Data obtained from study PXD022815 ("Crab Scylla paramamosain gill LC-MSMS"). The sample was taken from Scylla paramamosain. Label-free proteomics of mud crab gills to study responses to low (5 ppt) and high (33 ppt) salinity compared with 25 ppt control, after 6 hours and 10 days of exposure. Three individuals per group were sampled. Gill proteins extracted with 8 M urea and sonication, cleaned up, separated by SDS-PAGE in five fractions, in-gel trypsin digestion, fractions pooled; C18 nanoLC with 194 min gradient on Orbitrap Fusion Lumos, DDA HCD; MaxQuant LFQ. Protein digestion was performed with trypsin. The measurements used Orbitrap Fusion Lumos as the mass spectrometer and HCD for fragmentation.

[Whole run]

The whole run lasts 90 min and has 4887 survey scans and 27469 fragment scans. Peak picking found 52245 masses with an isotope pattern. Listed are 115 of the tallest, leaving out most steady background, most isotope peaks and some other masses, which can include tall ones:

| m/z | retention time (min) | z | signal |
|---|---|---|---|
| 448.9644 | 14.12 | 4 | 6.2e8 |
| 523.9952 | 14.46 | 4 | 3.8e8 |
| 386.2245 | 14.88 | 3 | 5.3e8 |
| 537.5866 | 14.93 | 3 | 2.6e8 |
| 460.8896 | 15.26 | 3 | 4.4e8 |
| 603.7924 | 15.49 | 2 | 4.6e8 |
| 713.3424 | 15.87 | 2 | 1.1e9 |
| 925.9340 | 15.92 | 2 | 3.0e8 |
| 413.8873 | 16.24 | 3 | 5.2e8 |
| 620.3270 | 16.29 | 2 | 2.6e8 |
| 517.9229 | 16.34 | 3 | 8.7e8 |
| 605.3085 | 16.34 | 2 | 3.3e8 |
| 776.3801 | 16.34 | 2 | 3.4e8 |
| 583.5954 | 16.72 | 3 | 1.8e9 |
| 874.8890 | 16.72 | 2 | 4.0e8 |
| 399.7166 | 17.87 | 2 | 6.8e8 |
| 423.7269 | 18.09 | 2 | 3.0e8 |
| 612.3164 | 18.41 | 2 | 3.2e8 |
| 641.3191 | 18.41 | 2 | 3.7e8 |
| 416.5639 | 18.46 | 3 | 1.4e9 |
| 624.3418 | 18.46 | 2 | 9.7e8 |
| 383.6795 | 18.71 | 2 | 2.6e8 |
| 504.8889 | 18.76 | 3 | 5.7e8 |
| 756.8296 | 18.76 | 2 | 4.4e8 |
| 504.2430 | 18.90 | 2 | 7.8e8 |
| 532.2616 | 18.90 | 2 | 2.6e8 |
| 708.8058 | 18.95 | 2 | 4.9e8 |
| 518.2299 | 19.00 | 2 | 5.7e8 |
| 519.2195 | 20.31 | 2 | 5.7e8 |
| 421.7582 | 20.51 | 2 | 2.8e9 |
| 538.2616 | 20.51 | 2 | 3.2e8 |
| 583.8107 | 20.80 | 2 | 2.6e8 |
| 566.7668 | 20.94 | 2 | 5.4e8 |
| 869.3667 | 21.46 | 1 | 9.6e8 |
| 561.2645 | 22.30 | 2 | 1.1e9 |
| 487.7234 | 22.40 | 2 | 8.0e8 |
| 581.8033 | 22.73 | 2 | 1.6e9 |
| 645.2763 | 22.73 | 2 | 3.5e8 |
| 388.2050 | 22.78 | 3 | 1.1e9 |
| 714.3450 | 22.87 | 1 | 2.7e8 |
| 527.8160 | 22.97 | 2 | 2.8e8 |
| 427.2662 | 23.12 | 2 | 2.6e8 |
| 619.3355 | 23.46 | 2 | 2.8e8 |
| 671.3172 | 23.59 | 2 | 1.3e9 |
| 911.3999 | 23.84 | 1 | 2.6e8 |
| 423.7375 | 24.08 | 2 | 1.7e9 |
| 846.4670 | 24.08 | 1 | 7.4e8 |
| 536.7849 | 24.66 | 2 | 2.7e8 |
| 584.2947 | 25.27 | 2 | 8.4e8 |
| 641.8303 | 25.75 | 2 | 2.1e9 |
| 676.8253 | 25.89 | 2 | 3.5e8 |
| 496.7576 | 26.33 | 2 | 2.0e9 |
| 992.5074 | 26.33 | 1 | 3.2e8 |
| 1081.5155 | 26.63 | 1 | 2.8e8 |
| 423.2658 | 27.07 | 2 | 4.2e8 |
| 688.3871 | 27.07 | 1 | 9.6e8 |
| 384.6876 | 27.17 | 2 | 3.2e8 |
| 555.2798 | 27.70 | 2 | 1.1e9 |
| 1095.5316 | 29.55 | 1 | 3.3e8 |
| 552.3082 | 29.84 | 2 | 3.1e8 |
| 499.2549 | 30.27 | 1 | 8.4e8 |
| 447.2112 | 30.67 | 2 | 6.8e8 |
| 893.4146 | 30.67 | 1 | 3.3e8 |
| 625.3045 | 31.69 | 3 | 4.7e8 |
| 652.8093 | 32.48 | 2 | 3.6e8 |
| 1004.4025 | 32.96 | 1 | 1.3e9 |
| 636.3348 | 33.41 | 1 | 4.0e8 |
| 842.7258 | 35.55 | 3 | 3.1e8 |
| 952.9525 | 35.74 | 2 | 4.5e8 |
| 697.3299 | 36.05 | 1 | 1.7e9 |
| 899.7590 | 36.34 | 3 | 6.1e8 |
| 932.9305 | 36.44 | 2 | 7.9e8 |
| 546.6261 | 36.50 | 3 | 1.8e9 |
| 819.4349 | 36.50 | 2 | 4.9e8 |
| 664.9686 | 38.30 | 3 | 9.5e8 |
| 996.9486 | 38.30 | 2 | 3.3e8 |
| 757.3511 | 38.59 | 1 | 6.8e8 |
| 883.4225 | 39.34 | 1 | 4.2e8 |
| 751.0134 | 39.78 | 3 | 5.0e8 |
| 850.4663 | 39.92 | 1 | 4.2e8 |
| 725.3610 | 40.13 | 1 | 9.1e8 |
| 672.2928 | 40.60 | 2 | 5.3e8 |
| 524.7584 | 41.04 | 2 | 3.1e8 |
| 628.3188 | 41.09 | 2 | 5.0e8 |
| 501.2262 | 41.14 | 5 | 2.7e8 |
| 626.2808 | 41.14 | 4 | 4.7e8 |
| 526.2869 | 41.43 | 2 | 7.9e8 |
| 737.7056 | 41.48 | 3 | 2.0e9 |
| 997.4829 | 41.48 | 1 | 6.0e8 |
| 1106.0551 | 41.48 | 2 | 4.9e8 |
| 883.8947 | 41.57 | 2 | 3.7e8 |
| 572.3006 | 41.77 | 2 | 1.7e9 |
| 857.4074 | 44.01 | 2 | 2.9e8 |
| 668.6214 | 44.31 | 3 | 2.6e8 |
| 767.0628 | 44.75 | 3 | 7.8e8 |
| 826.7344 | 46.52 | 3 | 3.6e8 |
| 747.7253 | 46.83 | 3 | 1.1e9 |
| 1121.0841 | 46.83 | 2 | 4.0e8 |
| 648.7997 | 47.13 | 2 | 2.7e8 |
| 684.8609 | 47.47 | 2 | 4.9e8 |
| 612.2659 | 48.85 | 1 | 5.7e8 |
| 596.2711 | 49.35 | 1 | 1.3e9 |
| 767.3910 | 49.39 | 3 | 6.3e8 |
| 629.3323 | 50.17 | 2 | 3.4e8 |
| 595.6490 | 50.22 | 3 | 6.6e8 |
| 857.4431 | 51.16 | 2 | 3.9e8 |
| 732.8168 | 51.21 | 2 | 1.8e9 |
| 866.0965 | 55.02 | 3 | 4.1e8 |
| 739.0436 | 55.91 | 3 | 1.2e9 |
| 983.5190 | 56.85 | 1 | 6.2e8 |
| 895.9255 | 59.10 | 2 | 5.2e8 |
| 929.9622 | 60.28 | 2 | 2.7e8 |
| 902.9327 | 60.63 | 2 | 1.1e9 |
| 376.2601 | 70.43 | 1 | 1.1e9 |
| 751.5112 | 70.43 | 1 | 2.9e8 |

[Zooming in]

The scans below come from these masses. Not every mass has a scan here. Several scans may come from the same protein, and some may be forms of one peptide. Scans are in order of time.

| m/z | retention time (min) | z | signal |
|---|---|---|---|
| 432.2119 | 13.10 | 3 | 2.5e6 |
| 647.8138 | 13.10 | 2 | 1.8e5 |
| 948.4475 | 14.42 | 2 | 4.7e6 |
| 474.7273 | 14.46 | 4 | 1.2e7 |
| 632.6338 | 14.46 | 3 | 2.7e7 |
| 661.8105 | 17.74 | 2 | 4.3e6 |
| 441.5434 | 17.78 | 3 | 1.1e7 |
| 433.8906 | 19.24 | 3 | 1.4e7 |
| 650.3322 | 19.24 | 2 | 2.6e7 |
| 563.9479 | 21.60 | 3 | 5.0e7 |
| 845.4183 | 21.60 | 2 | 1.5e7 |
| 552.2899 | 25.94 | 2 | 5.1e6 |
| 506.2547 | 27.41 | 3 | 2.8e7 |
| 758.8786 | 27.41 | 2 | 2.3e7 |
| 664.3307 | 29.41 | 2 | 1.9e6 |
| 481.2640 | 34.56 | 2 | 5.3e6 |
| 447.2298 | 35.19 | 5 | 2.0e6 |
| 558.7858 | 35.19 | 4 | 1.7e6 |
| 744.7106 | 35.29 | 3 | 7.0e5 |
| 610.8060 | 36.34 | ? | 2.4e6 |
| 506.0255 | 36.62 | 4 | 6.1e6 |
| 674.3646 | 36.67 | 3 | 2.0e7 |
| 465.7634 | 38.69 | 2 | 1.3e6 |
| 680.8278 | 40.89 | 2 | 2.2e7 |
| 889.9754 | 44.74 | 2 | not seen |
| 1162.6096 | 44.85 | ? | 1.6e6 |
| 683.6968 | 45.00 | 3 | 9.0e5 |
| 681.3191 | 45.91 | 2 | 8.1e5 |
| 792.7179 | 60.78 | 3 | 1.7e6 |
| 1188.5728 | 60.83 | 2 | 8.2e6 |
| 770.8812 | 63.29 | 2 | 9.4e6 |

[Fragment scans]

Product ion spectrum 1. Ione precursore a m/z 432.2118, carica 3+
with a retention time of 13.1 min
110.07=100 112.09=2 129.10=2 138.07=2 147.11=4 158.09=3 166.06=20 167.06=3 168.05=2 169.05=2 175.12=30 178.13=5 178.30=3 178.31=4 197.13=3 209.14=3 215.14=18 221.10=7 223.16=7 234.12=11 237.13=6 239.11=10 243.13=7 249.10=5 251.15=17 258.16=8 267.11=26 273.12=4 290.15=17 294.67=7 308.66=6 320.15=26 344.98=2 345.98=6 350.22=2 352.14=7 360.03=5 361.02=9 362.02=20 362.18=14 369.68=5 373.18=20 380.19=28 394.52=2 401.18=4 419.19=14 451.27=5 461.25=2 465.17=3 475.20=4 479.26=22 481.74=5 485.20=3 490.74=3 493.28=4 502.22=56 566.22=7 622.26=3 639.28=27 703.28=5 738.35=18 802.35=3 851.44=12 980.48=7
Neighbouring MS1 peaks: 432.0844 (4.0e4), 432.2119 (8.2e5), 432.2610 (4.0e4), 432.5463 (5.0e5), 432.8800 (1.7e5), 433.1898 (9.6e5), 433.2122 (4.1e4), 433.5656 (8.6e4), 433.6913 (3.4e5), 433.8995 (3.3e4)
Sequence: IHEIVHM(ox)EDR - near certain
Marked peaks: H immonium at 110.07, R-NH3 immonium at 112.09, y1-NH3 at 158.09, y1 at 175.12, a2 at 223.16, b2 at 251.15, y2-NH3 at 273.12, y2 at 290.15, y5-CH4SO++ at 320.15, internal IVH at 350.22, y5++ at 352.14, b3-H2O at 362.18, b3 at 380.19, y9+++ at 394.52, y3-H2O at 401.18, y3 at 419.19, internal HEIV at 479.26, b4 at 493.28, y4-CH4SO at 502.22, y4 at 566.22, y5-CH4SO at 639.28, y5 at 703.28, y6-CH4SO at 738.35, y6 at 802.35, y7-CH4SO at 851.44, y8-CH4SO at 980.48

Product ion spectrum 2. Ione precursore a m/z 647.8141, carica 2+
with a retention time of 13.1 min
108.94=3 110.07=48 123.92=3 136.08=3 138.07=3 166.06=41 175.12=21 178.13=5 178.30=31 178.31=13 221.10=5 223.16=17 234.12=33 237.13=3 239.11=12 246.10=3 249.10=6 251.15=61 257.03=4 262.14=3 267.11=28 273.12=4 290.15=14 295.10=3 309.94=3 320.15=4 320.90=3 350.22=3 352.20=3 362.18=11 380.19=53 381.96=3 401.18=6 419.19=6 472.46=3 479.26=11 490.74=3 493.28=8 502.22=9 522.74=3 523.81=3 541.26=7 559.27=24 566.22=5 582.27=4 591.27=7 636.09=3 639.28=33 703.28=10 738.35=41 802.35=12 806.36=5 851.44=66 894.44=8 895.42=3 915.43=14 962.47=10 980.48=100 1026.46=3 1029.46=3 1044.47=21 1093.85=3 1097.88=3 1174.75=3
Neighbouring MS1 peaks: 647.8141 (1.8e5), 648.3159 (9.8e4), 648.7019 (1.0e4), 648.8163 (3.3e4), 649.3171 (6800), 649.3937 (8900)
Same neutral mass as scan 1, at another charge and at about the same time. Recurring here: scan 1's b3, b4, y1, y2, y3, y4, y5 and y6.
Sequence: IHEIVHM(ox)EDR - near certain
Marked peaks: H immonium at 110.07, y1 at 175.12, a2 at 223.16, b2 at 251.15, y2-NH3 at 273.12, y2 at 290.15, internal IVH at 350.22, a3 at 352.20, b3-H2O at 362.18, b3 at 380.19, y3-H2O at 401.18, y3 at 419.19, internal HEIV at 479.26, y8-CH4SO++ at 490.74, b4 at 493.28, y4-CH4SO at 502.22, y8++ at 522.74, y9-CH4SO++ at 559.27, y4 at 566.22, y9-H2O++ at 582.27, y9++ at 591.27, y5-CH4SO at 639.28, y5 at 703.28, y6-CH4SO at 738.35, y6 at 802.35, y7-CH4SO at 851.44, y7 at 915.43, y8-CH4SO at 980.48, y8-H2O at 1026.46, y8 at 1044.47

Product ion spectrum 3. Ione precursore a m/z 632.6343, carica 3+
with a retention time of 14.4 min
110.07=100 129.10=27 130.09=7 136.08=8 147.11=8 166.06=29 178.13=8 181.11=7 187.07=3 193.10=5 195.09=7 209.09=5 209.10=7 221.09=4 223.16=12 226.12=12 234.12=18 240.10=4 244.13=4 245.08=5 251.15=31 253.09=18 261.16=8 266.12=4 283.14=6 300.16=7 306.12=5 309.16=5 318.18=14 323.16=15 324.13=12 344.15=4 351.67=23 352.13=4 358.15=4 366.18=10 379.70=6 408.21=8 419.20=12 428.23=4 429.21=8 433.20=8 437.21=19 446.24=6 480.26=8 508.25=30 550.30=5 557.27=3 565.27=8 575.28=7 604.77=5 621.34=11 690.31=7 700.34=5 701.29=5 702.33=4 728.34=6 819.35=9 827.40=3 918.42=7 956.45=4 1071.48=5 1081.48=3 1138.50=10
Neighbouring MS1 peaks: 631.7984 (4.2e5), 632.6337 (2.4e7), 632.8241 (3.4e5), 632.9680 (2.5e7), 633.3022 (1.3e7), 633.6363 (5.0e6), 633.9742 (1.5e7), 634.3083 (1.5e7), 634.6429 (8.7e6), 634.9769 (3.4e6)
Sequence: IHDAIAHGYVEDEQGNK - near certain
Marked peaks: H immonium at 110.07, y1-H2O at 129.10, y1-NH3 at 130.09, Y immonium at 136.08, y1 at 147.11, internal AH-CO at 181.11, internal DA at 187.07, internal GY-CO at 193.10, internal HG at 195.09, internal AH at 209.10, internal GY at 221.09, a2 at 223.16, y2-NH3 at 244.13, internal ED at 245.08, b2 at 251.15, internal HD at 253.09, y2 at 261.16, internal AHG at 266.12, internal DAI at 300.16, y3 at 318.18, internal HDA at 324.13, internal VED at 344.15, internal HGY at 358.15, b3 at 366.18, b7++ at 379.70, b8++ at 408.21, b4-H2O at 419.20, y4-H2O at 428.23, y4-NH3 at 429.21, b4 at 437.21, y4 at 446.24, b5 at 550.30, y5-H2O at 557.27, y5 at 575.28, b6 at 621.34, y6 at 690.31, y7 at 819.35, y8 at 918.42, y9 at 1081.48, y10 at 1138.50

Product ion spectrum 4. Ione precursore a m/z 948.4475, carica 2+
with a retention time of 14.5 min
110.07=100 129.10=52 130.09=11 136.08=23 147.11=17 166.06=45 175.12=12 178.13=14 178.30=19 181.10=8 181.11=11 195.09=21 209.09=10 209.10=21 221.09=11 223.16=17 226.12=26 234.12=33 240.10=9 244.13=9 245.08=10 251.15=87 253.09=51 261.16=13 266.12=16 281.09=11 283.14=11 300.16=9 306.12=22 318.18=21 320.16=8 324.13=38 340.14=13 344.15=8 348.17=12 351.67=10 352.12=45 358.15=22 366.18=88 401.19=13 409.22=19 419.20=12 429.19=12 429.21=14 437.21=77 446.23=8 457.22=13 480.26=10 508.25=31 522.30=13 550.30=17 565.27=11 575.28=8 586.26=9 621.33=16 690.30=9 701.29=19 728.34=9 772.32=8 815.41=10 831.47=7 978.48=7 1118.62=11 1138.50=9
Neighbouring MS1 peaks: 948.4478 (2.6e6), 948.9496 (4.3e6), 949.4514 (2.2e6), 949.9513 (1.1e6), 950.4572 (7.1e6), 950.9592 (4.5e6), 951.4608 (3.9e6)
Same neutral mass as scan 3, in a different charge state and at about the same time. Recurring here: that scan's b6, y1, y2, y3, y4, y5, y6 and y10.
Sequence: IHDAIAHGYVEDEQGNK - near certain
Marked peaks: H immonium at 110.07, y1-H2O at 129.10, y1-NH3 at 130.09, Y immonium at 136.08, y1 at 147.11, internal AH-CO at 181.11, internal HG at 195.09, internal AH at 209.10, internal GY at 221.09, a2 at 223.16, y2-NH3 at 244.13, internal ED at 245.08, b2 at 251.15, internal HD at 253.09, y2 at 261.16, internal AHG at 266.12, internal DAI at 300.16, y3 at 318.18, internal GYV at 320.16, internal HDA at 324.13, internal VED at 344.15, b3-H2O at 348.17, internal HGY at 358.15, b3 at 366.18, a4 at 409.22, b4-H2O at 419.20, internal AHGY at 429.19, y4-NH3 at 429.21, b4 at 437.21, y4 at 446.23, internal HGYV at 457.22, a5 at 522.30, b5 at 550.30, y5 at 575.28, b6 at 621.33, y6 at 690.30, b8 at 815.41, b9 at 978.48, y10 at 1138.50

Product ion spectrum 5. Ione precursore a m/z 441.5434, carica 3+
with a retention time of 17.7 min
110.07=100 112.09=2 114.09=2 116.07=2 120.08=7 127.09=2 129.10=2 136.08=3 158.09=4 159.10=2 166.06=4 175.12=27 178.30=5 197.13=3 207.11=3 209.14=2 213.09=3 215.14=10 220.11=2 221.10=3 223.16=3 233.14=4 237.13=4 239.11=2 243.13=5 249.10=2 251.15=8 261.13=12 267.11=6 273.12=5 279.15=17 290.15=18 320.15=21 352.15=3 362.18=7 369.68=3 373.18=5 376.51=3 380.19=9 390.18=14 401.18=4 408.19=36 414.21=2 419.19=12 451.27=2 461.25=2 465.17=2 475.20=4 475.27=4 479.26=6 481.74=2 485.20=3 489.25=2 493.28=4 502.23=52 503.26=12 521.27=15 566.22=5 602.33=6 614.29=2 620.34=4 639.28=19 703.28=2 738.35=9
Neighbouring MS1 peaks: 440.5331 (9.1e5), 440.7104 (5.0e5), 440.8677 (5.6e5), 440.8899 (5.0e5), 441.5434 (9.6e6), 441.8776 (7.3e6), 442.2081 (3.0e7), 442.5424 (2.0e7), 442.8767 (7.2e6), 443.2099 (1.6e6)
Against scan 2, the neutral mass is about 27.99 Da heavier. Shared peaks include that scan's y1, y2, y3, y4 and y5. Moved by the same mass: that scan's b2 to 279.15, b3 to 408.19, b4 to 521.27.
Sequence: (fo)-IHEIVHM(ox)EDR - very likely
Marked peaks: H immonium at 110.07, R-NH3 immonium at 112.09, a1 at 114.09, y1-NH3 at 158.09, y1 at 175.12, internal VH-CO at 209.14, internal EI-CO at 215.14, internal VH at 237.13, internal HE-CO at 239.11, internal EI at 243.13, internal HE-H2O at 249.10, a2 at 251.15, internal HE at 267.11, y2-NH3 at 273.12, b2 at 279.15, y2 at 290.15, y5-CH4SO++ at 320.15, y5++ at 352.15, a3 at 380.19, b3-H2O at 390.18, y3-H2O at 401.18, b3 at 408.19, y3 at 419.19, internal HEIV at 479.26, a4 at 493.28, y4-CH4SO at 502.23, b4-H2O at 503.26, b4 at 521.27, y4 at 566.22, b5-H2O at 602.33, b5 at 620.34, y5-CH4SO at 639.28, y5 at 703.28, y6-CH4SO at 738.35

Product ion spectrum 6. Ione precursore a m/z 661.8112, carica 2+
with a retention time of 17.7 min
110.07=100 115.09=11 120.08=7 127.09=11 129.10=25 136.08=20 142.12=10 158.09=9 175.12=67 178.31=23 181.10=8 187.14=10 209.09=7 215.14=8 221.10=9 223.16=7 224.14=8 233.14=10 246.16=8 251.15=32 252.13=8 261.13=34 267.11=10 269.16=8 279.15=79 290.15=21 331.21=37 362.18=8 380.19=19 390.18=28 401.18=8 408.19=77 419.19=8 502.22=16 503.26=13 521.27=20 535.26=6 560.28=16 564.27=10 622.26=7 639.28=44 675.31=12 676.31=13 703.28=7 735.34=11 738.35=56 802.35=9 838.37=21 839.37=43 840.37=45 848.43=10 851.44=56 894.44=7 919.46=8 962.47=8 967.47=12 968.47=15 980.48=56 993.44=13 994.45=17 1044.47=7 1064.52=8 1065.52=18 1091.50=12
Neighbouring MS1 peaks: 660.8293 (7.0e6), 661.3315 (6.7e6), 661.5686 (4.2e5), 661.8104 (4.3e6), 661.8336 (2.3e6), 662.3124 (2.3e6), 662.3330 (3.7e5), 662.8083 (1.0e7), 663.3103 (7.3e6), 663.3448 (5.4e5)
Same neutral mass as scan 5, in a different charge state and at about the same time. Recurring here: that scan's b2, b3, b4, y1, y2, y3 and y5.
Sequence: (fo)-IHEIVHM(ox)EDR - very likely
Marked peaks: H immonium at 110.07, y1-NH3 at 158.09, y1 at 175.12, a2 at 251.15, b2-H2O at 261.13, internal HE at 267.11, b2 at 279.15, y2 at 290.15, a3 at 380.19, b3-H2O at 390.18, y3-H2O at 401.18, b3 at 408.19, y3 at 419.19, y4-CH4SO at 502.22, b4-H2O at 503.26, b4 at 521.27, y5-CH4SO at 639.28, y5 at 703.28, y6-CH4SO at 738.35, y6 at 802.35, y7-CH4SO at 851.44, y8-CH4SO at 980.48, y8 at 1044.47

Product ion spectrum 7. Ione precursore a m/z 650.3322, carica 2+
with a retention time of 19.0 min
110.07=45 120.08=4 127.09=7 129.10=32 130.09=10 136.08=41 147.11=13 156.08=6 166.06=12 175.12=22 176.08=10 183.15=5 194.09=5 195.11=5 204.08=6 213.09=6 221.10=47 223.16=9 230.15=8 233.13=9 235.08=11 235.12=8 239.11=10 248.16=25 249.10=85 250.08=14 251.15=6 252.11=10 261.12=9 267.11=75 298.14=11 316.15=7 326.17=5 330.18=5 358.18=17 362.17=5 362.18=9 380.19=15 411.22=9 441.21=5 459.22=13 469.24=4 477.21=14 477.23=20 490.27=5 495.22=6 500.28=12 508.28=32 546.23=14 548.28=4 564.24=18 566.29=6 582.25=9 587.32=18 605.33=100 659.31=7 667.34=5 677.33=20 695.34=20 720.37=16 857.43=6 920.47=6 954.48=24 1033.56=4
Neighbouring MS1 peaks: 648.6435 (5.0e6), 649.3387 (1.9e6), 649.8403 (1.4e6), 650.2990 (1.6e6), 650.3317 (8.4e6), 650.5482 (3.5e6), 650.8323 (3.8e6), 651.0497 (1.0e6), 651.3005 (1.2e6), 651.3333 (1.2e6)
Sequence: EHIDSLPPYTK - near certain
Marked peaks: H immonium at 110.07, y1-H2O at 129.10, y1-NH3 at 130.09, Y immonium at 136.08, y1 at 147.11, internal PP at 195.11, internal HI-CO at 223.16, y2-H2O at 230.15, internal PY-CO at 233.13, a2 at 239.11, y2 at 248.16, b2-H2O at 249.10, internal HI at 251.15, internal PY at 261.12, b2 at 267.11, internal IDS-H2O at 298.14, internal IDS at 316.15, internal PPY at 358.18, internal PYT at 362.17, b3-H2O at 362.18, b3 at 380.19, y3 at 411.22, internal PPYT at 459.22, b4-H2O at 477.21, y4-H2O at 490.27, b4 at 495.22, y4 at 508.28, b5-H2O at 564.24, b5 at 582.25, y5-H2O at 587.32, y5 at 605.33, a6 at 667.34, b6-H2O at 677.33, b6 at 695.34, y8 at 920.47, y9 at 1033.56

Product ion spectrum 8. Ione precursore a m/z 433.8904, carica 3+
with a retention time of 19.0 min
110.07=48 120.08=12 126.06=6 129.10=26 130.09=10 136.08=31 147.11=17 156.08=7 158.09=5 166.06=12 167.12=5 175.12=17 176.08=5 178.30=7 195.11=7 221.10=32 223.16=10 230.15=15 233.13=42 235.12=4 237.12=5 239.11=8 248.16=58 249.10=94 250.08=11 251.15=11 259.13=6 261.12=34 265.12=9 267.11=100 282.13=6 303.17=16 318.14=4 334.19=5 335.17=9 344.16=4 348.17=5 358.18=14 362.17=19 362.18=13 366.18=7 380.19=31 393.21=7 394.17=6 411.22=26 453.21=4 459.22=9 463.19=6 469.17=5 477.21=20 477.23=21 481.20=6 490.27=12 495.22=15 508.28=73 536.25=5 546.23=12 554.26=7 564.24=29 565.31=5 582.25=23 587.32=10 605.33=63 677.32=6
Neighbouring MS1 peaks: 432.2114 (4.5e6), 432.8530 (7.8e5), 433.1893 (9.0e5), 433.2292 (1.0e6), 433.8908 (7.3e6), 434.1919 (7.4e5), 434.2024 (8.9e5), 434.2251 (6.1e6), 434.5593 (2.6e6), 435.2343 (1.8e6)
Same neutral mass as scan 7, in a different charge state and at about the same time. Shared peaks include that scan's b3, b4, b5, y1, y2, y3, y4 and y5.
Sequence: EHIDSLPPYTK - near certain
Marked peaks: H immonium at 110.07, y1-H2O at 129.10, y1-NH3 at 130.09, Y immonium at 136.08, y1 at 147.11, internal PP-CO at 167.12, internal PP at 195.11, internal HI-CO at 223.16, y2-H2O at 230.15, internal PY-CO at 233.13, internal YT-CO at 237.12, a2 at 239.11, y2 at 248.16, b2-H2O at 249.10, internal HI at 251.15, internal PY at 261.12, internal YT at 265.12, b2 at 267.11, y5++ at 303.17, internal PYT-H2O at 344.16, internal PPY at 358.18, internal PYT at 362.17, b3-H2O at 362.18, internal HID at 366.18, b3 at 380.19, y3-H2O at 393.21, y3 at 411.22, internal HIDS at 453.21, internal PPYT at 459.22, b4-H2O at 477.21, y4-H2O at 490.27, b4 at 495.22, y4 at 508.28, a5 at 554.26, b5-H2O at 564.24, b5 at 582.25, y5-H2O at 587.32, y5 at 605.33, b6-H2O at 677.32

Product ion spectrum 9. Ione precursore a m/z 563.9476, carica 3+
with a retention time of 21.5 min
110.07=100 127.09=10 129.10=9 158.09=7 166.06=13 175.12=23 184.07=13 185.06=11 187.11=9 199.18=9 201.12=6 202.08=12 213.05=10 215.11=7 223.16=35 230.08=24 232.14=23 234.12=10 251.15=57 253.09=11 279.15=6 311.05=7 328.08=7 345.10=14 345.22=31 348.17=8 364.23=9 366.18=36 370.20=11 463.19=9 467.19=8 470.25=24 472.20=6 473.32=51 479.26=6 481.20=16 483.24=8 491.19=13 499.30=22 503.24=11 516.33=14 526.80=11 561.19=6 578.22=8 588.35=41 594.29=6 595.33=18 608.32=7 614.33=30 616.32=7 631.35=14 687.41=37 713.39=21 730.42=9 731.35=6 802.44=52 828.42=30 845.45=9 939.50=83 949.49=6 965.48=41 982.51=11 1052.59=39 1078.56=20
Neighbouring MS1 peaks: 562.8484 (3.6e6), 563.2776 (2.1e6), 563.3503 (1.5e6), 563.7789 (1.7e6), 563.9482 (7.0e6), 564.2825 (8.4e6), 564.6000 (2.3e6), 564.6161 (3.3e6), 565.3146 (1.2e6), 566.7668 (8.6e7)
Sequence: no confident match

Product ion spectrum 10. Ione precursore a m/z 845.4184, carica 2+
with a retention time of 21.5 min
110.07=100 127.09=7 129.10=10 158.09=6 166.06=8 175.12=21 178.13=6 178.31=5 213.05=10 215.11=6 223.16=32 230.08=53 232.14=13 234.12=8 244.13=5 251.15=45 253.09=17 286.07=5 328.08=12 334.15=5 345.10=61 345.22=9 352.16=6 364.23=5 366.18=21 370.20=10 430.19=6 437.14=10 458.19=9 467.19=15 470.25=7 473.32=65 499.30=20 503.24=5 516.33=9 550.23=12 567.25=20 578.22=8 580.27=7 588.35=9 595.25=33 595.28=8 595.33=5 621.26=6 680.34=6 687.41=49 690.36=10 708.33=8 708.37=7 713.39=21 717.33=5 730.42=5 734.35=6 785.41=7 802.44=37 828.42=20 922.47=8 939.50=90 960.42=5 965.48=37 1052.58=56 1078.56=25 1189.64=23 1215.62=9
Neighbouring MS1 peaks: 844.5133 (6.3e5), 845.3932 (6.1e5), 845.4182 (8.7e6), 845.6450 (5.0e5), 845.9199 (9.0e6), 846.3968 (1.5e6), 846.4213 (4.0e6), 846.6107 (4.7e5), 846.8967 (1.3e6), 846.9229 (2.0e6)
Sequence: unknown

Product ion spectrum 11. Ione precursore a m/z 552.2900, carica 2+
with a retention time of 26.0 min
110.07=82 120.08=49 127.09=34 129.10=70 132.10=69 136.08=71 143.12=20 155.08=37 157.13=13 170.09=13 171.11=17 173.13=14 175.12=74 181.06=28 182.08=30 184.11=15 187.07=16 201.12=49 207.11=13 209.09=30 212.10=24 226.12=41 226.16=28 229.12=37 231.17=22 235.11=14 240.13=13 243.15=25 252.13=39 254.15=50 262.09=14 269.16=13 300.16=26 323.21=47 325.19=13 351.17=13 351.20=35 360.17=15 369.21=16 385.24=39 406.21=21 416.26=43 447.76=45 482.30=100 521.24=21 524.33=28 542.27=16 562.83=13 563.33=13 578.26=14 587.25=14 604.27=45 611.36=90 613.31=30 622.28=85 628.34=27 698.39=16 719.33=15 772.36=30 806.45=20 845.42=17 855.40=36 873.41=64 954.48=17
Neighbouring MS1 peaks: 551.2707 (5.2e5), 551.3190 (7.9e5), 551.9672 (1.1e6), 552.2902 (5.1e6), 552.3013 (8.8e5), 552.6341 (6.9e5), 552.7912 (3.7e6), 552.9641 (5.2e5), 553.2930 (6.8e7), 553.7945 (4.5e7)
Sequence: NKYDTPPGVL - near certain
Marked peaks: y1 at 132.10, Y immonium at 136.08, b2-NH3 at 226.12, y2 at 231.17, b2 at 243.15, internal PPG at 252.13, internal PGV at 254.15, b6-H2O++ at 351.17, internal PPGV at 351.20, b6++ at 360.17, y4 at 385.24, b3 at 406.21, y5 at 482.30, b4 at 521.24, b5-H2O at 604.27, b5 at 622.28, b6 at 719.33, a8 at 845.42, b8-H2O at 855.40, b8 at 873.41, b9-H2O at 954.48

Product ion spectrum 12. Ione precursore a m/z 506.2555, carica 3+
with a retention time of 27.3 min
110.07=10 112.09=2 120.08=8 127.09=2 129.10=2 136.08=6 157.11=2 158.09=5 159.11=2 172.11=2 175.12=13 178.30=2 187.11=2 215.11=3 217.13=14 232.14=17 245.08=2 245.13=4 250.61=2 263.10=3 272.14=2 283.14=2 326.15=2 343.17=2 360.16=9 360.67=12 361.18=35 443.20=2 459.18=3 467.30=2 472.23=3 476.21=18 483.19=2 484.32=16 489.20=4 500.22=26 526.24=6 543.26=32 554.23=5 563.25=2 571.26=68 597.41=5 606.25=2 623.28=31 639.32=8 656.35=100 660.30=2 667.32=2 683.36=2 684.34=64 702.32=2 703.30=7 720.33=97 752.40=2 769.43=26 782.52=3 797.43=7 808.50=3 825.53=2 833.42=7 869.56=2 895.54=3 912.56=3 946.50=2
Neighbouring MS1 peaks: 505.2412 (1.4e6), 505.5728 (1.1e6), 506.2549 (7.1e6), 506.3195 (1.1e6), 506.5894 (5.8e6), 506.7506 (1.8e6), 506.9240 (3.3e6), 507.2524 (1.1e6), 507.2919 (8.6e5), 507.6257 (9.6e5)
Sequence: RDGNGAIIPFDEGR - near certain
Marked peaks: R-NH3 immonium at 112.09, F immonium at 120.08, y1-H2O at 157.11, y1-NH3 at 158.09, y1 at 175.12, y2-NH3 at 215.11, internal PF-CO at 217.13, y2 at 232.14, internal DE at 245.08, internal PF at 245.13, b5++ at 250.61, internal FD at 263.10, b2 at 272.14, y3-H2O at 343.17, internal PFD at 360.16, y6++ at 360.67, y3 at 361.18, b4 at 443.20, y4-NH3 at 459.18, a5 at 472.23, y4 at 476.21, b5-NH3 at 483.19, internal PFDE at 489.20, b5 at 500.22, a6 at 543.26, b6-NH3 at 554.23, b6 at 571.26, y5-NH3 at 606.25, y5 at 623.28, a7 at 656.35, b7-NH3 at 667.32, b7 at 684.34, y6-H2O at 702.32, y6-NH3 at 703.30, y6 at 720.33, a8 at 769.43, b8 at 797.43, y7 at 833.42, y8 at 946.50

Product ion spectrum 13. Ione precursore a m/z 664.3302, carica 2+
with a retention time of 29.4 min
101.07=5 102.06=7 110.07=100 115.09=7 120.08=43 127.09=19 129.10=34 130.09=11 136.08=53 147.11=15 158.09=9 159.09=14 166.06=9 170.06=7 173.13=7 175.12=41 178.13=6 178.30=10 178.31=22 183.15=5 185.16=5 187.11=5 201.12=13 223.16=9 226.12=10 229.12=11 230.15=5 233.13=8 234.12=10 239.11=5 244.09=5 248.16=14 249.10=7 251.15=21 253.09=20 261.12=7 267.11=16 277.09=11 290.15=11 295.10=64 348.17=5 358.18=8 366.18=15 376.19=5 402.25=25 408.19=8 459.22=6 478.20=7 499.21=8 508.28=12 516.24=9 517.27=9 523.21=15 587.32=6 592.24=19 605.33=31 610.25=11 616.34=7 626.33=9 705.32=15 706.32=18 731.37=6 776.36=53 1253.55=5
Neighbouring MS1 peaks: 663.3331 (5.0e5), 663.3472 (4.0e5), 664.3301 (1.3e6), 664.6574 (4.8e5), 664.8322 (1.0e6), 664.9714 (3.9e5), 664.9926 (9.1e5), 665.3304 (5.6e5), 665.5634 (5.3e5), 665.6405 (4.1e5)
Relative to scan 7, this peptide measures about 28.00 Da heavier. The peaks in common include scan 7's y1, y2, y4 and y5. Moved by the same mass: scan 7's b2 to 295.10, b3 to 408.19, b4 to 523.21, b5 to 610.25.
Sequence: (fo)-EHIDSLPPYTK - likely
Marked peaks: E immonium at 102.06, H immonium at 110.07, y1-H2O at 129.10, y1-NH3 at 130.09, Y immonium at 136.08, y1 at 147.11, internal SL-CO at 173.13, internal SL at 201.12, internal HI-CO at 223.16, internal ID at 229.12, y2-H2O at 230.15, internal PY-CO at 233.13, y2 at 248.16, internal HI at 251.15, internal PY at 261.12, a2 at 267.11, b2-H2O at 277.09, b2 at 295.10, internal PPY at 358.18, internal HID at 366.18, b3 at 408.19, b8++ at 459.22, y4 at 508.28, b4 at 523.21, y5-H2O at 587.32, b5-H2O at 592.24, y5 at 605.33, b5 at 610.25, b6-H2O at 705.32

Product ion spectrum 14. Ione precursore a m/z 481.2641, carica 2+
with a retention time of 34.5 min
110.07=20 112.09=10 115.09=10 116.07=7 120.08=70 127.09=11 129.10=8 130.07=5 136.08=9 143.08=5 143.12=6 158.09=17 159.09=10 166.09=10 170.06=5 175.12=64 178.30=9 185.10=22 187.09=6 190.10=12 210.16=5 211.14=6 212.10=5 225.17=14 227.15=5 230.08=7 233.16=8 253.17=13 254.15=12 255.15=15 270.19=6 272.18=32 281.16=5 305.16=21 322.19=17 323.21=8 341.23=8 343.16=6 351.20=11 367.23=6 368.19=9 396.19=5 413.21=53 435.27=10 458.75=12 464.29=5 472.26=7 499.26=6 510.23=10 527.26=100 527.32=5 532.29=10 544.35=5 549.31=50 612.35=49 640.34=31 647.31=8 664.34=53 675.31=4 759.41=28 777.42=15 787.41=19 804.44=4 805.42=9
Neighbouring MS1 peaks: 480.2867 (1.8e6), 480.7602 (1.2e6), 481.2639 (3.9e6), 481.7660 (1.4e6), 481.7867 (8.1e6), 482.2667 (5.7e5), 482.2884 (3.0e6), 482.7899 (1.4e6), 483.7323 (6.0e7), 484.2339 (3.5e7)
Sequence: (fo)-RIDNIFR - very likely
Marked peaks: R-NH3 immonium at 112.09, F immonium at 120.08, y1-NH3 at 158.09, y1 at 175.12, b1 at 185.10, internal DN at 230.08, a2 at 270.19, b2-NH3 at 281.16, y2-NH3 at 305.16, y2 at 322.19, internal IDN at 343.16, b3-NH3 at 396.19, b3 at 413.21, y3 at 435.27, prec-H2O++ at 472.26, a4 at 499.26, b4-NH3 at 510.23, b4 at 527.26, y4-NH3 at 532.29, y4 at 549.31, a5 at 612.35, b5 at 640.34, y5-NH3 at 647.31, y5 at 664.34, y6-H2O at 759.41, y6 at 777.42, b6 at 787.41

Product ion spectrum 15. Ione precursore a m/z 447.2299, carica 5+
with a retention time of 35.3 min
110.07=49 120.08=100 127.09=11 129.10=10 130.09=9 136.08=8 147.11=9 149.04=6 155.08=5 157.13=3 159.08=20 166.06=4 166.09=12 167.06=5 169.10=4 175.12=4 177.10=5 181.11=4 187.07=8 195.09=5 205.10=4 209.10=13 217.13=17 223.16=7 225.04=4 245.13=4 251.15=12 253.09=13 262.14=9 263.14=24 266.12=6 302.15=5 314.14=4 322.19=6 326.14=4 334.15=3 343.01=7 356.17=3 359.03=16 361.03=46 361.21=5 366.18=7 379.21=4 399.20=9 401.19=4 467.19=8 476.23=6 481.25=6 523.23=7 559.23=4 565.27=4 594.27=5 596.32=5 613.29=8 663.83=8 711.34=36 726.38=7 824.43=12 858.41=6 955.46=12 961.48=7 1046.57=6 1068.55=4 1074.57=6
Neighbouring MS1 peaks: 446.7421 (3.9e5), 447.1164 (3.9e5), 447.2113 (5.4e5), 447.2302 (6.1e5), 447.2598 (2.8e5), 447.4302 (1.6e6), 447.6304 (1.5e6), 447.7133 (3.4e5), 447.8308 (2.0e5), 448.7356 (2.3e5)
Sequence: FGPPFPIRNDDIHLHDVDK - near certain
Marked peaks: H immonium at 110.07, F immonium at 120.08, y1-H2O at 129.10, y1-NH3 at 130.09, y1 at 147.11, a2 at 177.10, y3++ at 181.11, b2 at 205.10, y2 at 262.14, b3 at 302.15, y3 at 361.21, internal DIH at 366.18, b4 at 399.20, internal HDVD at 467.19, y4 at 476.23, internal PIRND at 596.32, y5 at 613.29, internal PIRNDD at 711.34, y6 at 726.38

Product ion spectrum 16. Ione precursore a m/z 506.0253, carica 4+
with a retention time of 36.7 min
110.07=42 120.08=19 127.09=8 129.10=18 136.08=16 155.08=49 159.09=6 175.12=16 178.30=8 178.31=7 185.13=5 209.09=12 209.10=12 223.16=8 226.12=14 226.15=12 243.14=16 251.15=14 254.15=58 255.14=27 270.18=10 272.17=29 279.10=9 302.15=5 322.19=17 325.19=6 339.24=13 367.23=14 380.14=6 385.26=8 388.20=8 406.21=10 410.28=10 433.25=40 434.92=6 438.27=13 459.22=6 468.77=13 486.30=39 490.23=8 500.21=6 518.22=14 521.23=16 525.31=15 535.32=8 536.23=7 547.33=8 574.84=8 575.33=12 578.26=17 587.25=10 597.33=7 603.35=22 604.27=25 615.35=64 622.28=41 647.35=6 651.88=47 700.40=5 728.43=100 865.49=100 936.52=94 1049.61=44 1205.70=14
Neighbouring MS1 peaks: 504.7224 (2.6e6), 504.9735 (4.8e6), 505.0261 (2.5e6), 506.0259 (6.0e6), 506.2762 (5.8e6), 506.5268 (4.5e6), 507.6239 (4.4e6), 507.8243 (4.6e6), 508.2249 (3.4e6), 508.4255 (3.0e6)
Against scan 11, the neutral mass is about 917.51 Da heavier. The peaks in common include scan 11's b2, b3, b4 and b5. Moved by the same mass: scan 11's y1 to 1049.61 (y9 here).
Sequence: NKYDTPPGVLAHLETLPR - near certain
Marked peaks: H immonium at 110.07, internal PG-CO at 127.09, Y immonium at 136.08, internal PG at 155.08, y1 at 175.12, internal LA at 185.13, internal AH at 209.10, internal HL-CO at 223.16, b2-NH3 at 226.12, b2 at 243.14, internal HL at 251.15, internal PGV at 254.15, y2-NH3 at 255.14, internal GVL at 270.18, y2 at 272.17, internal YD at 279.10, internal LAH at 322.19, internal PGVL at 367.23, internal YDT at 380.14, y3 at 385.26, b3-H2O at 388.20, b3 at 406.21, y7++ at 433.25, y12+++ at 434.92, internal PGVLA at 438.27, y8++ at 468.77, y4 at 486.30, b4 at 521.23, y9++ at 525.31, internal PPGVLA at 535.32, y10++ at 574.84, internal PGVLAH at 575.33, y5-H2O at 597.33, y11++ at 603.35, b5-H2O at 604.27, y5 at 615.35, b5 at 622.28, y12++ at 651.88, y13++ at 700.40, y6 at 728.43, y7 at 865.49, y8 at 936.52, y9 at 1049.61, y11 at 1205.70

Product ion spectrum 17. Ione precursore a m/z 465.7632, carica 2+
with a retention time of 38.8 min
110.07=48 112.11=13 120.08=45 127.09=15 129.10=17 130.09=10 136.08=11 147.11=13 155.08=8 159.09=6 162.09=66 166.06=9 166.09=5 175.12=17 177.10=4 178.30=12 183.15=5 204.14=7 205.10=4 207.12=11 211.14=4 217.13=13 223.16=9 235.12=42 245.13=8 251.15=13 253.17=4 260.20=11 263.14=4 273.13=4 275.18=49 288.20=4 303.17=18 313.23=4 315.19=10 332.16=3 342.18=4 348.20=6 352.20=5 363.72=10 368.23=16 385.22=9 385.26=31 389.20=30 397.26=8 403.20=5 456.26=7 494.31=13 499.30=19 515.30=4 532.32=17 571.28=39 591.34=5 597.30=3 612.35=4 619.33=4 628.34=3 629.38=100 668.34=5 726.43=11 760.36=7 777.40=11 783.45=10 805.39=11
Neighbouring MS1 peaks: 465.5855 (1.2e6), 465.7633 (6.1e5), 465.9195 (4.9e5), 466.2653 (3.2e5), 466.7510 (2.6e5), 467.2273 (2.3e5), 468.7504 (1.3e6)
Sequence: FGPPFPIR - near certain
Marked peaks: F immonium at 120.08, y1 at 175.12, a2 at 177.10, b2 at 205.10, y2 at 288.20, y5++ at 315.19, internal PPF at 342.18, y6++ at 363.72, y3-NH3 at 368.23, y3 at 385.26, y4-NH3 at 515.30, y4 at 532.32, y5-NH3 at 612.35, y5 at 629.38, y6 at 726.43, y7 at 783.45

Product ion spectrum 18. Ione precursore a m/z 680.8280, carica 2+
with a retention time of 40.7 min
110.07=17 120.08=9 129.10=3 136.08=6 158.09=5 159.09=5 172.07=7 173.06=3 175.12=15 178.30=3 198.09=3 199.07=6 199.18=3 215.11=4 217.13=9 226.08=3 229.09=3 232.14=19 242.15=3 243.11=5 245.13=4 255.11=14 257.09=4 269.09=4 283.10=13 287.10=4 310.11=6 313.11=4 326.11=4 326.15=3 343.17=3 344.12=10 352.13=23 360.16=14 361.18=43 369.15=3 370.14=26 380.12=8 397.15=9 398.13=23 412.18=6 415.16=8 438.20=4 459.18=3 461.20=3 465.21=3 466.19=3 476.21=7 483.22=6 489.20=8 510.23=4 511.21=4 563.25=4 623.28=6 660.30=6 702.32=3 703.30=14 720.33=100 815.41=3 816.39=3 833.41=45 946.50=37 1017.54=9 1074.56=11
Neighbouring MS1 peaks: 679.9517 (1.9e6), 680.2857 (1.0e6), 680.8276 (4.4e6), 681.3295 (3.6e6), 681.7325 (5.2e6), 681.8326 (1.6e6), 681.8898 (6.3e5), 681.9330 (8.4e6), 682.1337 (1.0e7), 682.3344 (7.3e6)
Compared with scan 12, this peptide measures about 156.10 Da lighter. The peaks in common include that scan's y1, y2, y3, y4, y5, y6, y7 and y8. Moved by the same mass: scan 12's b4 to 287.10 (b3 here), b5 to 344.12 (b4 here), b6 to 415.16 (b5 here).
Sequence: DGNGAIIPFDEGR - near certain
Marked peaks: F immonium at 120.08, y1-NH3 at 158.09, internal GN at 172.07, b2 at 173.06, y1 at 175.12, y2-NH3 at 215.11, internal PF-CO at 217.13, internal GNG at 229.09, y2 at 232.14, internal GAI at 242.15, internal NGA at 243.11, internal PF at 245.13, b3-H2O at 269.09, b3 at 287.10, b4-H2O at 326.11, y3-H2O at 343.17, b4 at 344.12, internal PFD at 360.16, y3 at 361.18, b5-H2O at 397.15, b5-NH3 at 398.13, b5 at 415.16, y4-NH3 at 459.18, y4 at 476.21, internal PFDE at 489.20, b6-H2O at 510.23, b6-NH3 at 511.21, y5 at 623.28, y6-H2O at 702.32, y6-NH3 at 703.30, y6 at 720.33, y7-H2O at 815.41, y7-NH3 at 816.39, y7 at 833.41, y8 at 946.50, y9 at 1017.54, y10 at 1074.56

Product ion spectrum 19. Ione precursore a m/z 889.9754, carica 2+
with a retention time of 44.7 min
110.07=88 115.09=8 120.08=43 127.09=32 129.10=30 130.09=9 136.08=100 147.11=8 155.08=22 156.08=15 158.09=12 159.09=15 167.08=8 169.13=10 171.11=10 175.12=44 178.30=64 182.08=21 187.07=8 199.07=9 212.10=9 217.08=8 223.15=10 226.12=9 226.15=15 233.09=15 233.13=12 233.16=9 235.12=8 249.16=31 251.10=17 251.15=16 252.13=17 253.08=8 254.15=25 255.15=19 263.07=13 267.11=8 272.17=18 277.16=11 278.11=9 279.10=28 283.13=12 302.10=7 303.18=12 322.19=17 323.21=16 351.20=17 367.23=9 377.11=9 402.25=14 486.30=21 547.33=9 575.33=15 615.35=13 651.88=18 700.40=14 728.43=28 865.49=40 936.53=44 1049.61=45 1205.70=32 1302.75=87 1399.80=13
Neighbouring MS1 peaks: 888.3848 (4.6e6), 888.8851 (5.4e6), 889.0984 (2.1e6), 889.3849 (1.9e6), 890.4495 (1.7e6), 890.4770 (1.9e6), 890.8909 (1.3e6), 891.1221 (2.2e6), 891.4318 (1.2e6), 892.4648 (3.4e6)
Relative to scan 16, this peptide measures about 242.14 Da lighter. Shared peaks include that scan's y5, y6, y7, y8, y9, y11, y12++ and y13++. Moved by the same mass: scan 16's b4 to 279.10 (b2 here).
Sequence: YDTPPGVLAHLETLPR - near certain
Marked peaks: H immonium at 110.07, internal PG-CO at 127.09, Y immonium at 136.08, internal PG at 155.08, y1-NH3 at 158.09, y1 at 175.12, internal DT-H2O at 199.07, internal DT at 217.08, internal HL-CO at 223.15, a2 at 251.10, internal HL at 251.15, internal PPG at 252.13, internal PGV at 254.15, y2-NH3 at 255.15, y2 at 272.17, b2 at 279.10, internal LAH at 322.19, internal PPGV at 351.20, internal PGVL at 367.23, y4 at 486.30, internal PGVLAH at 575.33, y5 at 615.35, y12++ at 651.88, y13++ at 700.40, y6 at 728.43, y7 at 865.49, y8 at 936.53, y9 at 1049.61, y11 at 1205.70, y12 at 1302.75, y13 at 1399.80

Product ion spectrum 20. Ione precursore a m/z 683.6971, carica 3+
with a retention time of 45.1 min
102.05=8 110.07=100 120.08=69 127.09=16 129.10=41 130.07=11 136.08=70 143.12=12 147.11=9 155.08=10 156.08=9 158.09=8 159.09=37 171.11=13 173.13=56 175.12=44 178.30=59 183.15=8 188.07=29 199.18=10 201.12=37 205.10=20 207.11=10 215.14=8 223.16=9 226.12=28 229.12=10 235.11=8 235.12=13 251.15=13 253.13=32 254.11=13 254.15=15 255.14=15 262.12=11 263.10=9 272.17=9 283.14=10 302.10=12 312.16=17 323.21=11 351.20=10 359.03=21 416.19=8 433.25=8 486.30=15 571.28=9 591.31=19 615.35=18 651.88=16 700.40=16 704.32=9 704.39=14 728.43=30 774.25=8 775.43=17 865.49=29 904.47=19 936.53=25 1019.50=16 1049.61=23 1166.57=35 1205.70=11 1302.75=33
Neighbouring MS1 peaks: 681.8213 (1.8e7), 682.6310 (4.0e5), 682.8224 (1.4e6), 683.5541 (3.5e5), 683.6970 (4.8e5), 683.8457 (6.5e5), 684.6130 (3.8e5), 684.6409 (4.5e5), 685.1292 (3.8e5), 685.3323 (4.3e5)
Compared with scan 16, the neutral mass is about 28.00 Da heavier. Shared peaks include that scan's y6, y7, y7++, y8, y9, y11, y12++ and y13++.
Sequence: (fo)-NKYDTPPGVLAHLETLPR - very likely
Marked peaks: E immonium at 102.05, H immonium at 110.07, internal PG-CO at 127.09, b2++ at 136.08, internal PG at 155.08, y1-NH3 at 158.09, y1 at 175.12, internal TL at 215.14, internal HL-CO at 223.16, internal HL at 251.15, b2-H2O at 253.13, b2-NH3 at 254.11, internal PGV at 254.15, y2-NH3 at 255.14, y2 at 272.17, internal PPGV at 351.20, b3-H2O at 416.19, y7++ at 433.25, y4 at 486.30, y5 at 615.35, y12++ at 651.88, y13++ at 700.40, y6 at 728.43, y7 at 865.49, y8 at 936.53, y9 at 1049.61, y11 at 1205.70, y12 at 1302.75

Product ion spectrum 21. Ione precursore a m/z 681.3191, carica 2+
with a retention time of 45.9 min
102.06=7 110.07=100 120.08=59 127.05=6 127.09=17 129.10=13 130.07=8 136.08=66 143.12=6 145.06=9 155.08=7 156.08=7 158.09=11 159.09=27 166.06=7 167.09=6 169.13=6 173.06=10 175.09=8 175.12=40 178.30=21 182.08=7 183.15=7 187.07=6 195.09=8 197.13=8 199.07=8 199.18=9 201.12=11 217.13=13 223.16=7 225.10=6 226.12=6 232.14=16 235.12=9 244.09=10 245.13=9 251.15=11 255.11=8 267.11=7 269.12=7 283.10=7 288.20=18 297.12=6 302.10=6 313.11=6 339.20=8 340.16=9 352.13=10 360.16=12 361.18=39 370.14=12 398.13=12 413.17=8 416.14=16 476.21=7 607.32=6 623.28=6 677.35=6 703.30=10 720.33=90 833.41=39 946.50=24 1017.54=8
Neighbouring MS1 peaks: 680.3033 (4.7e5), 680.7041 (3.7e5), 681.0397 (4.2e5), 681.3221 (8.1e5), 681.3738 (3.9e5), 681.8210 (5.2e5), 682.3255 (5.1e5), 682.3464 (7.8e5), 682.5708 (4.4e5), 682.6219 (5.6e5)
Relative to scan 18, this peptide measures about 0.98 Da heavier. Shared peaks include scan 18's y2, y3, y4, y5, y6, y7, y8 and y9. Shifted by that mass: scan 18's b5 to 416.14.
Sequence: DGN(deam)GAIIPFDEGR - near certain
Marked peaks: E immonium at 102.06, F immonium at 120.08, a2 at 145.06, y1-NH3 at 158.09, b2 at 173.06, y1 at 175.12, internal EG at 187.07, internal PF-CO at 217.13, y2 at 232.14, internal N(deam)GA at 244.09, internal PF at 245.13, internal DEG at 302.10, internal PFD at 360.16, y3 at 361.18, b5-H2O at 398.13, b5 at 416.14, y4 at 476.21, y5 at 623.28, y6-NH3 at 703.30, y6 at 720.33, y7 at 833.41, y8 at 946.50, y9 at 1017.54

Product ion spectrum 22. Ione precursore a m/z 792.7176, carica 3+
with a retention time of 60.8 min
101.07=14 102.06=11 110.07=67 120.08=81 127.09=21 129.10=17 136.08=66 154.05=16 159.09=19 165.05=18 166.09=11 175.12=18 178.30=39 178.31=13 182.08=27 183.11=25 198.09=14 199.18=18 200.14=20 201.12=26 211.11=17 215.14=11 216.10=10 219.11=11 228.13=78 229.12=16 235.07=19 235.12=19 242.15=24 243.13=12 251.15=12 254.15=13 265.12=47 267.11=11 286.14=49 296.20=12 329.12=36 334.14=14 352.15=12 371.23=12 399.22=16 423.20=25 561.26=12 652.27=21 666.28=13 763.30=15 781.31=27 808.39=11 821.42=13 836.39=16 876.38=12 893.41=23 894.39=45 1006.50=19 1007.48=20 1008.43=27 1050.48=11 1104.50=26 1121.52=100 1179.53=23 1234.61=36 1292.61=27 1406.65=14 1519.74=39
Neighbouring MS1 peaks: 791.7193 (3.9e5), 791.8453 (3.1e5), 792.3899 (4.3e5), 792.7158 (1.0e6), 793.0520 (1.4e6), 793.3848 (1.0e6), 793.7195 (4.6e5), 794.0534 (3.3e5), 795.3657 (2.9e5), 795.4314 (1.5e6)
Sequence: INIENDHGIDILGDIIQSSM(ox)Y - very likely
Marked peaks: Q immonium at 101.07, E immonium at 102.06, H immonium at 110.07, Y immonium at 136.08, y1 at 182.08, a2 at 200.14, b2-NH3 at 211.11, b2 at 228.13, y2-CH4SO at 265.12, internal GID at 286.14, y2 at 329.12, y3-CH4SO at 352.15, internal GIDI at 399.22, internal DHGI at 423.20, b10++ at 561.26, a7 at 808.39, b7 at 836.39, b8-NH3 at 876.38, b8 at 893.41, b9 at 1006.50, b10-NH3 at 1104.50, b10 at 1121.52, b11 at 1234.61, b14 at 1519.74

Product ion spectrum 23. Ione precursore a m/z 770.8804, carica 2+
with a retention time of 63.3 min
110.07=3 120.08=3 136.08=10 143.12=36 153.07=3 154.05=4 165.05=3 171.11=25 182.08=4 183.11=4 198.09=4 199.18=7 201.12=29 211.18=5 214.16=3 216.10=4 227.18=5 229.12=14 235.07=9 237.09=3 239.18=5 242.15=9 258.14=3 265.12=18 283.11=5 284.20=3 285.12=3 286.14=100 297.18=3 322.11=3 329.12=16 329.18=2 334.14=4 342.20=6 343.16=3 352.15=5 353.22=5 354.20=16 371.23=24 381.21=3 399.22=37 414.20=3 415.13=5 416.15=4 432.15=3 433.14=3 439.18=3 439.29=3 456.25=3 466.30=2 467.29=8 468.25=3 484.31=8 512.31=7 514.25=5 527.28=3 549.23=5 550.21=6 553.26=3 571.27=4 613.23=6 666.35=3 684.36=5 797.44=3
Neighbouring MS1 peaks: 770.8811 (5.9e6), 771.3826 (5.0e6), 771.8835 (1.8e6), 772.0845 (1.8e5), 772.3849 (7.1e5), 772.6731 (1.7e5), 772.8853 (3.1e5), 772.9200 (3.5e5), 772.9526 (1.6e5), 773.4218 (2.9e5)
Compared with scan 22, this peptide measures about 835.38 Da lighter. Recurring here: scan 22's y1 and y2. Shifted by that mass: scan 22's b9 to 171.11 (b2 here), b10 to 286.14 (b3 here), b11 to 399.22 (b4 here), b14 to 684.36 (b7 here).
Sequence: GIDILGDIIQSSM(ox)Y - near certain
Marked peaks: Y immonium at 136.08, a2 at 143.12, b2 at 171.11, y1 at 182.08, internal QS-H2O at 198.09, internal IL-CO at 199.18, internal ID-CO at 201.12, internal IQ-CO at 214.16, internal QS at 216.10, internal IL at 227.18, internal ID at 229.12, internal SM(ox) at 235.07, internal IQ at 242.15, a3 at 258.14, y2-CH4SO at 265.12, internal ILG at 284.20, b3 at 286.14, internal SSM(ox) at 322.11, y2 at 329.12, internal IQS at 329.18, internal IDI at 342.20, y3-CH4SO at 352.15, a4 at 371.23, b4-H2O at 381.21, b4 at 399.22, y3 at 416.15, y4-CH4SO at 439.18, a5 at 484.31, b5 at 512.31, y5-H2O at 613.23, b7-H2O at 666.35, b7 at 684.36, b8 at 797.44

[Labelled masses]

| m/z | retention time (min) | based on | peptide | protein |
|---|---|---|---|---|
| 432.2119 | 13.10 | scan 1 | IHEIVHM(ox)EDR | Cryptocyanin (A0AAW0UDB6) |
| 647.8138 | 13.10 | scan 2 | IHEIVHM(ox)EDR | Cryptocyanin (A0AAW0UDB6) |
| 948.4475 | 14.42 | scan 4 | IHDAIAHGYVEDEQGNK | Cryptocyanin (A0AAW0UDB6) |
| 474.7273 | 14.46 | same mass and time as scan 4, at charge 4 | IHDAIAHGYVEDEQGNK | Cryptocyanin (A0AAW0UDB6) |
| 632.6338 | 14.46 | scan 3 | IHDAIAHGYVEDEQGNK | Cryptocyanin (A0AAW0UDB6) |
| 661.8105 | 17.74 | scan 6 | (fo)-IHEIVHM(ox)EDR | Cryptocyanin (A0AAW0UDB6) |
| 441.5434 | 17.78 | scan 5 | (fo)-IHEIVHM(ox)EDR | Cryptocyanin (A0AAW0UDB6) |
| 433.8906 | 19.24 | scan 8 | EHIDSLPPYTK | Cryptocyanin (A0AAW0UDB6) |
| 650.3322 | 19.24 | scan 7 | EHIDSLPPYTK | Cryptocyanin (A0AAW0UDB6) |
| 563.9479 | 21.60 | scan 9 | no label | - |
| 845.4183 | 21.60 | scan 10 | no label | - |
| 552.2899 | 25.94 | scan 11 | NKYDTPPGVL | Cryptocyanin (A0AAW0UDB6) |
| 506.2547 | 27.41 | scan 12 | RDGNGAIIPFDEGR | Cryptocyanin (A0AAW0UDB6) |
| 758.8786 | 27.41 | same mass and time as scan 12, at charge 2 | RDGNGAIIPFDEGR | Cryptocyanin (A0AAW0UDB6) |
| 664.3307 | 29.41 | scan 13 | (fo)-EHIDSLPPYTK (uncertain) | Cryptocyanin (A0AAW0UDB6), if the peptide is right |
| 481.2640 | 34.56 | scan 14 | (fo)-RIDNIFR | Cryptocyanin (A0AAW0UDB6) |
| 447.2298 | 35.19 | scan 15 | FGPPFPIRNDDIHLHDVDK | Cryptocyanin (A0AAW0UDB6) |
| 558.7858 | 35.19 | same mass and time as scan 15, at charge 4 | FGPPFPIRNDDIHLHDVDK | Cryptocyanin (A0AAW0UDB6) |
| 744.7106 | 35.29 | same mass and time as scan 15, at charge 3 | FGPPFPIRNDDIHLHDVDK | Cryptocyanin (A0AAW0UDB6) |
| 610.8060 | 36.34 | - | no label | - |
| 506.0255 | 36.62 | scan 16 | NKYDTPPGVLAHLETLPR | Cryptocyanin (A0AAW0UDB6) |
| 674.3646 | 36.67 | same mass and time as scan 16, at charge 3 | NKYDTPPGVLAHLETLPR | Cryptocyanin (A0AAW0UDB6) |
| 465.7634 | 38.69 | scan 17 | FGPPFPIR | Cryptocyanin (A0AAW0UDB6) |
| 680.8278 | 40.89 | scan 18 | DGNGAIIPFDEGR | Cryptocyanin (A0AAW0UDB6) |
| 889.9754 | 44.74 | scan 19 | YDTPPGVLAHLETLPR | Cryptocyanin (A0AAW0UDB6) |
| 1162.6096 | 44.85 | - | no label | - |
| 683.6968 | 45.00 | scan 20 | (fo)-NKYDTPPGVLAHLETLPR | Cryptocyanin (A0AAW0UDB6) |
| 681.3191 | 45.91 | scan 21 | DGN(deam)GAIIPFDEGR | Cryptocyanin (A0AAW0UDB6) |
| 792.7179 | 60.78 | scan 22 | INIENDHGIDILGDIIQSSM(ox)Y | Cryptocyanin (A0AAW0UDB6) |
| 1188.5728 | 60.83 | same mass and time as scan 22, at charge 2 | INIENDHGIDILGDIIQSSM(ox)Y | Cryptocyanin (A0AAW0UDB6) |
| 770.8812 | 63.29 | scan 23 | GIDILGDIIQSSM(ox)Y | Cryptocyanin (A0AAW0UDB6) |

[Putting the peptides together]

- Scans 1, 2, 3, 4, 5, 6, 7, 8, 11, 12, 14, 15, 16, 17, 18, 19, 20, 21, 22 and 23: 13 peptides of Cryptocyanin (O3P69_003805, A0AAW0UDB6). These scans cover residues 289-307, 311-358, 384-401, 411-428 and 512-525 of its 678 residues. Scan 13 may belong here too.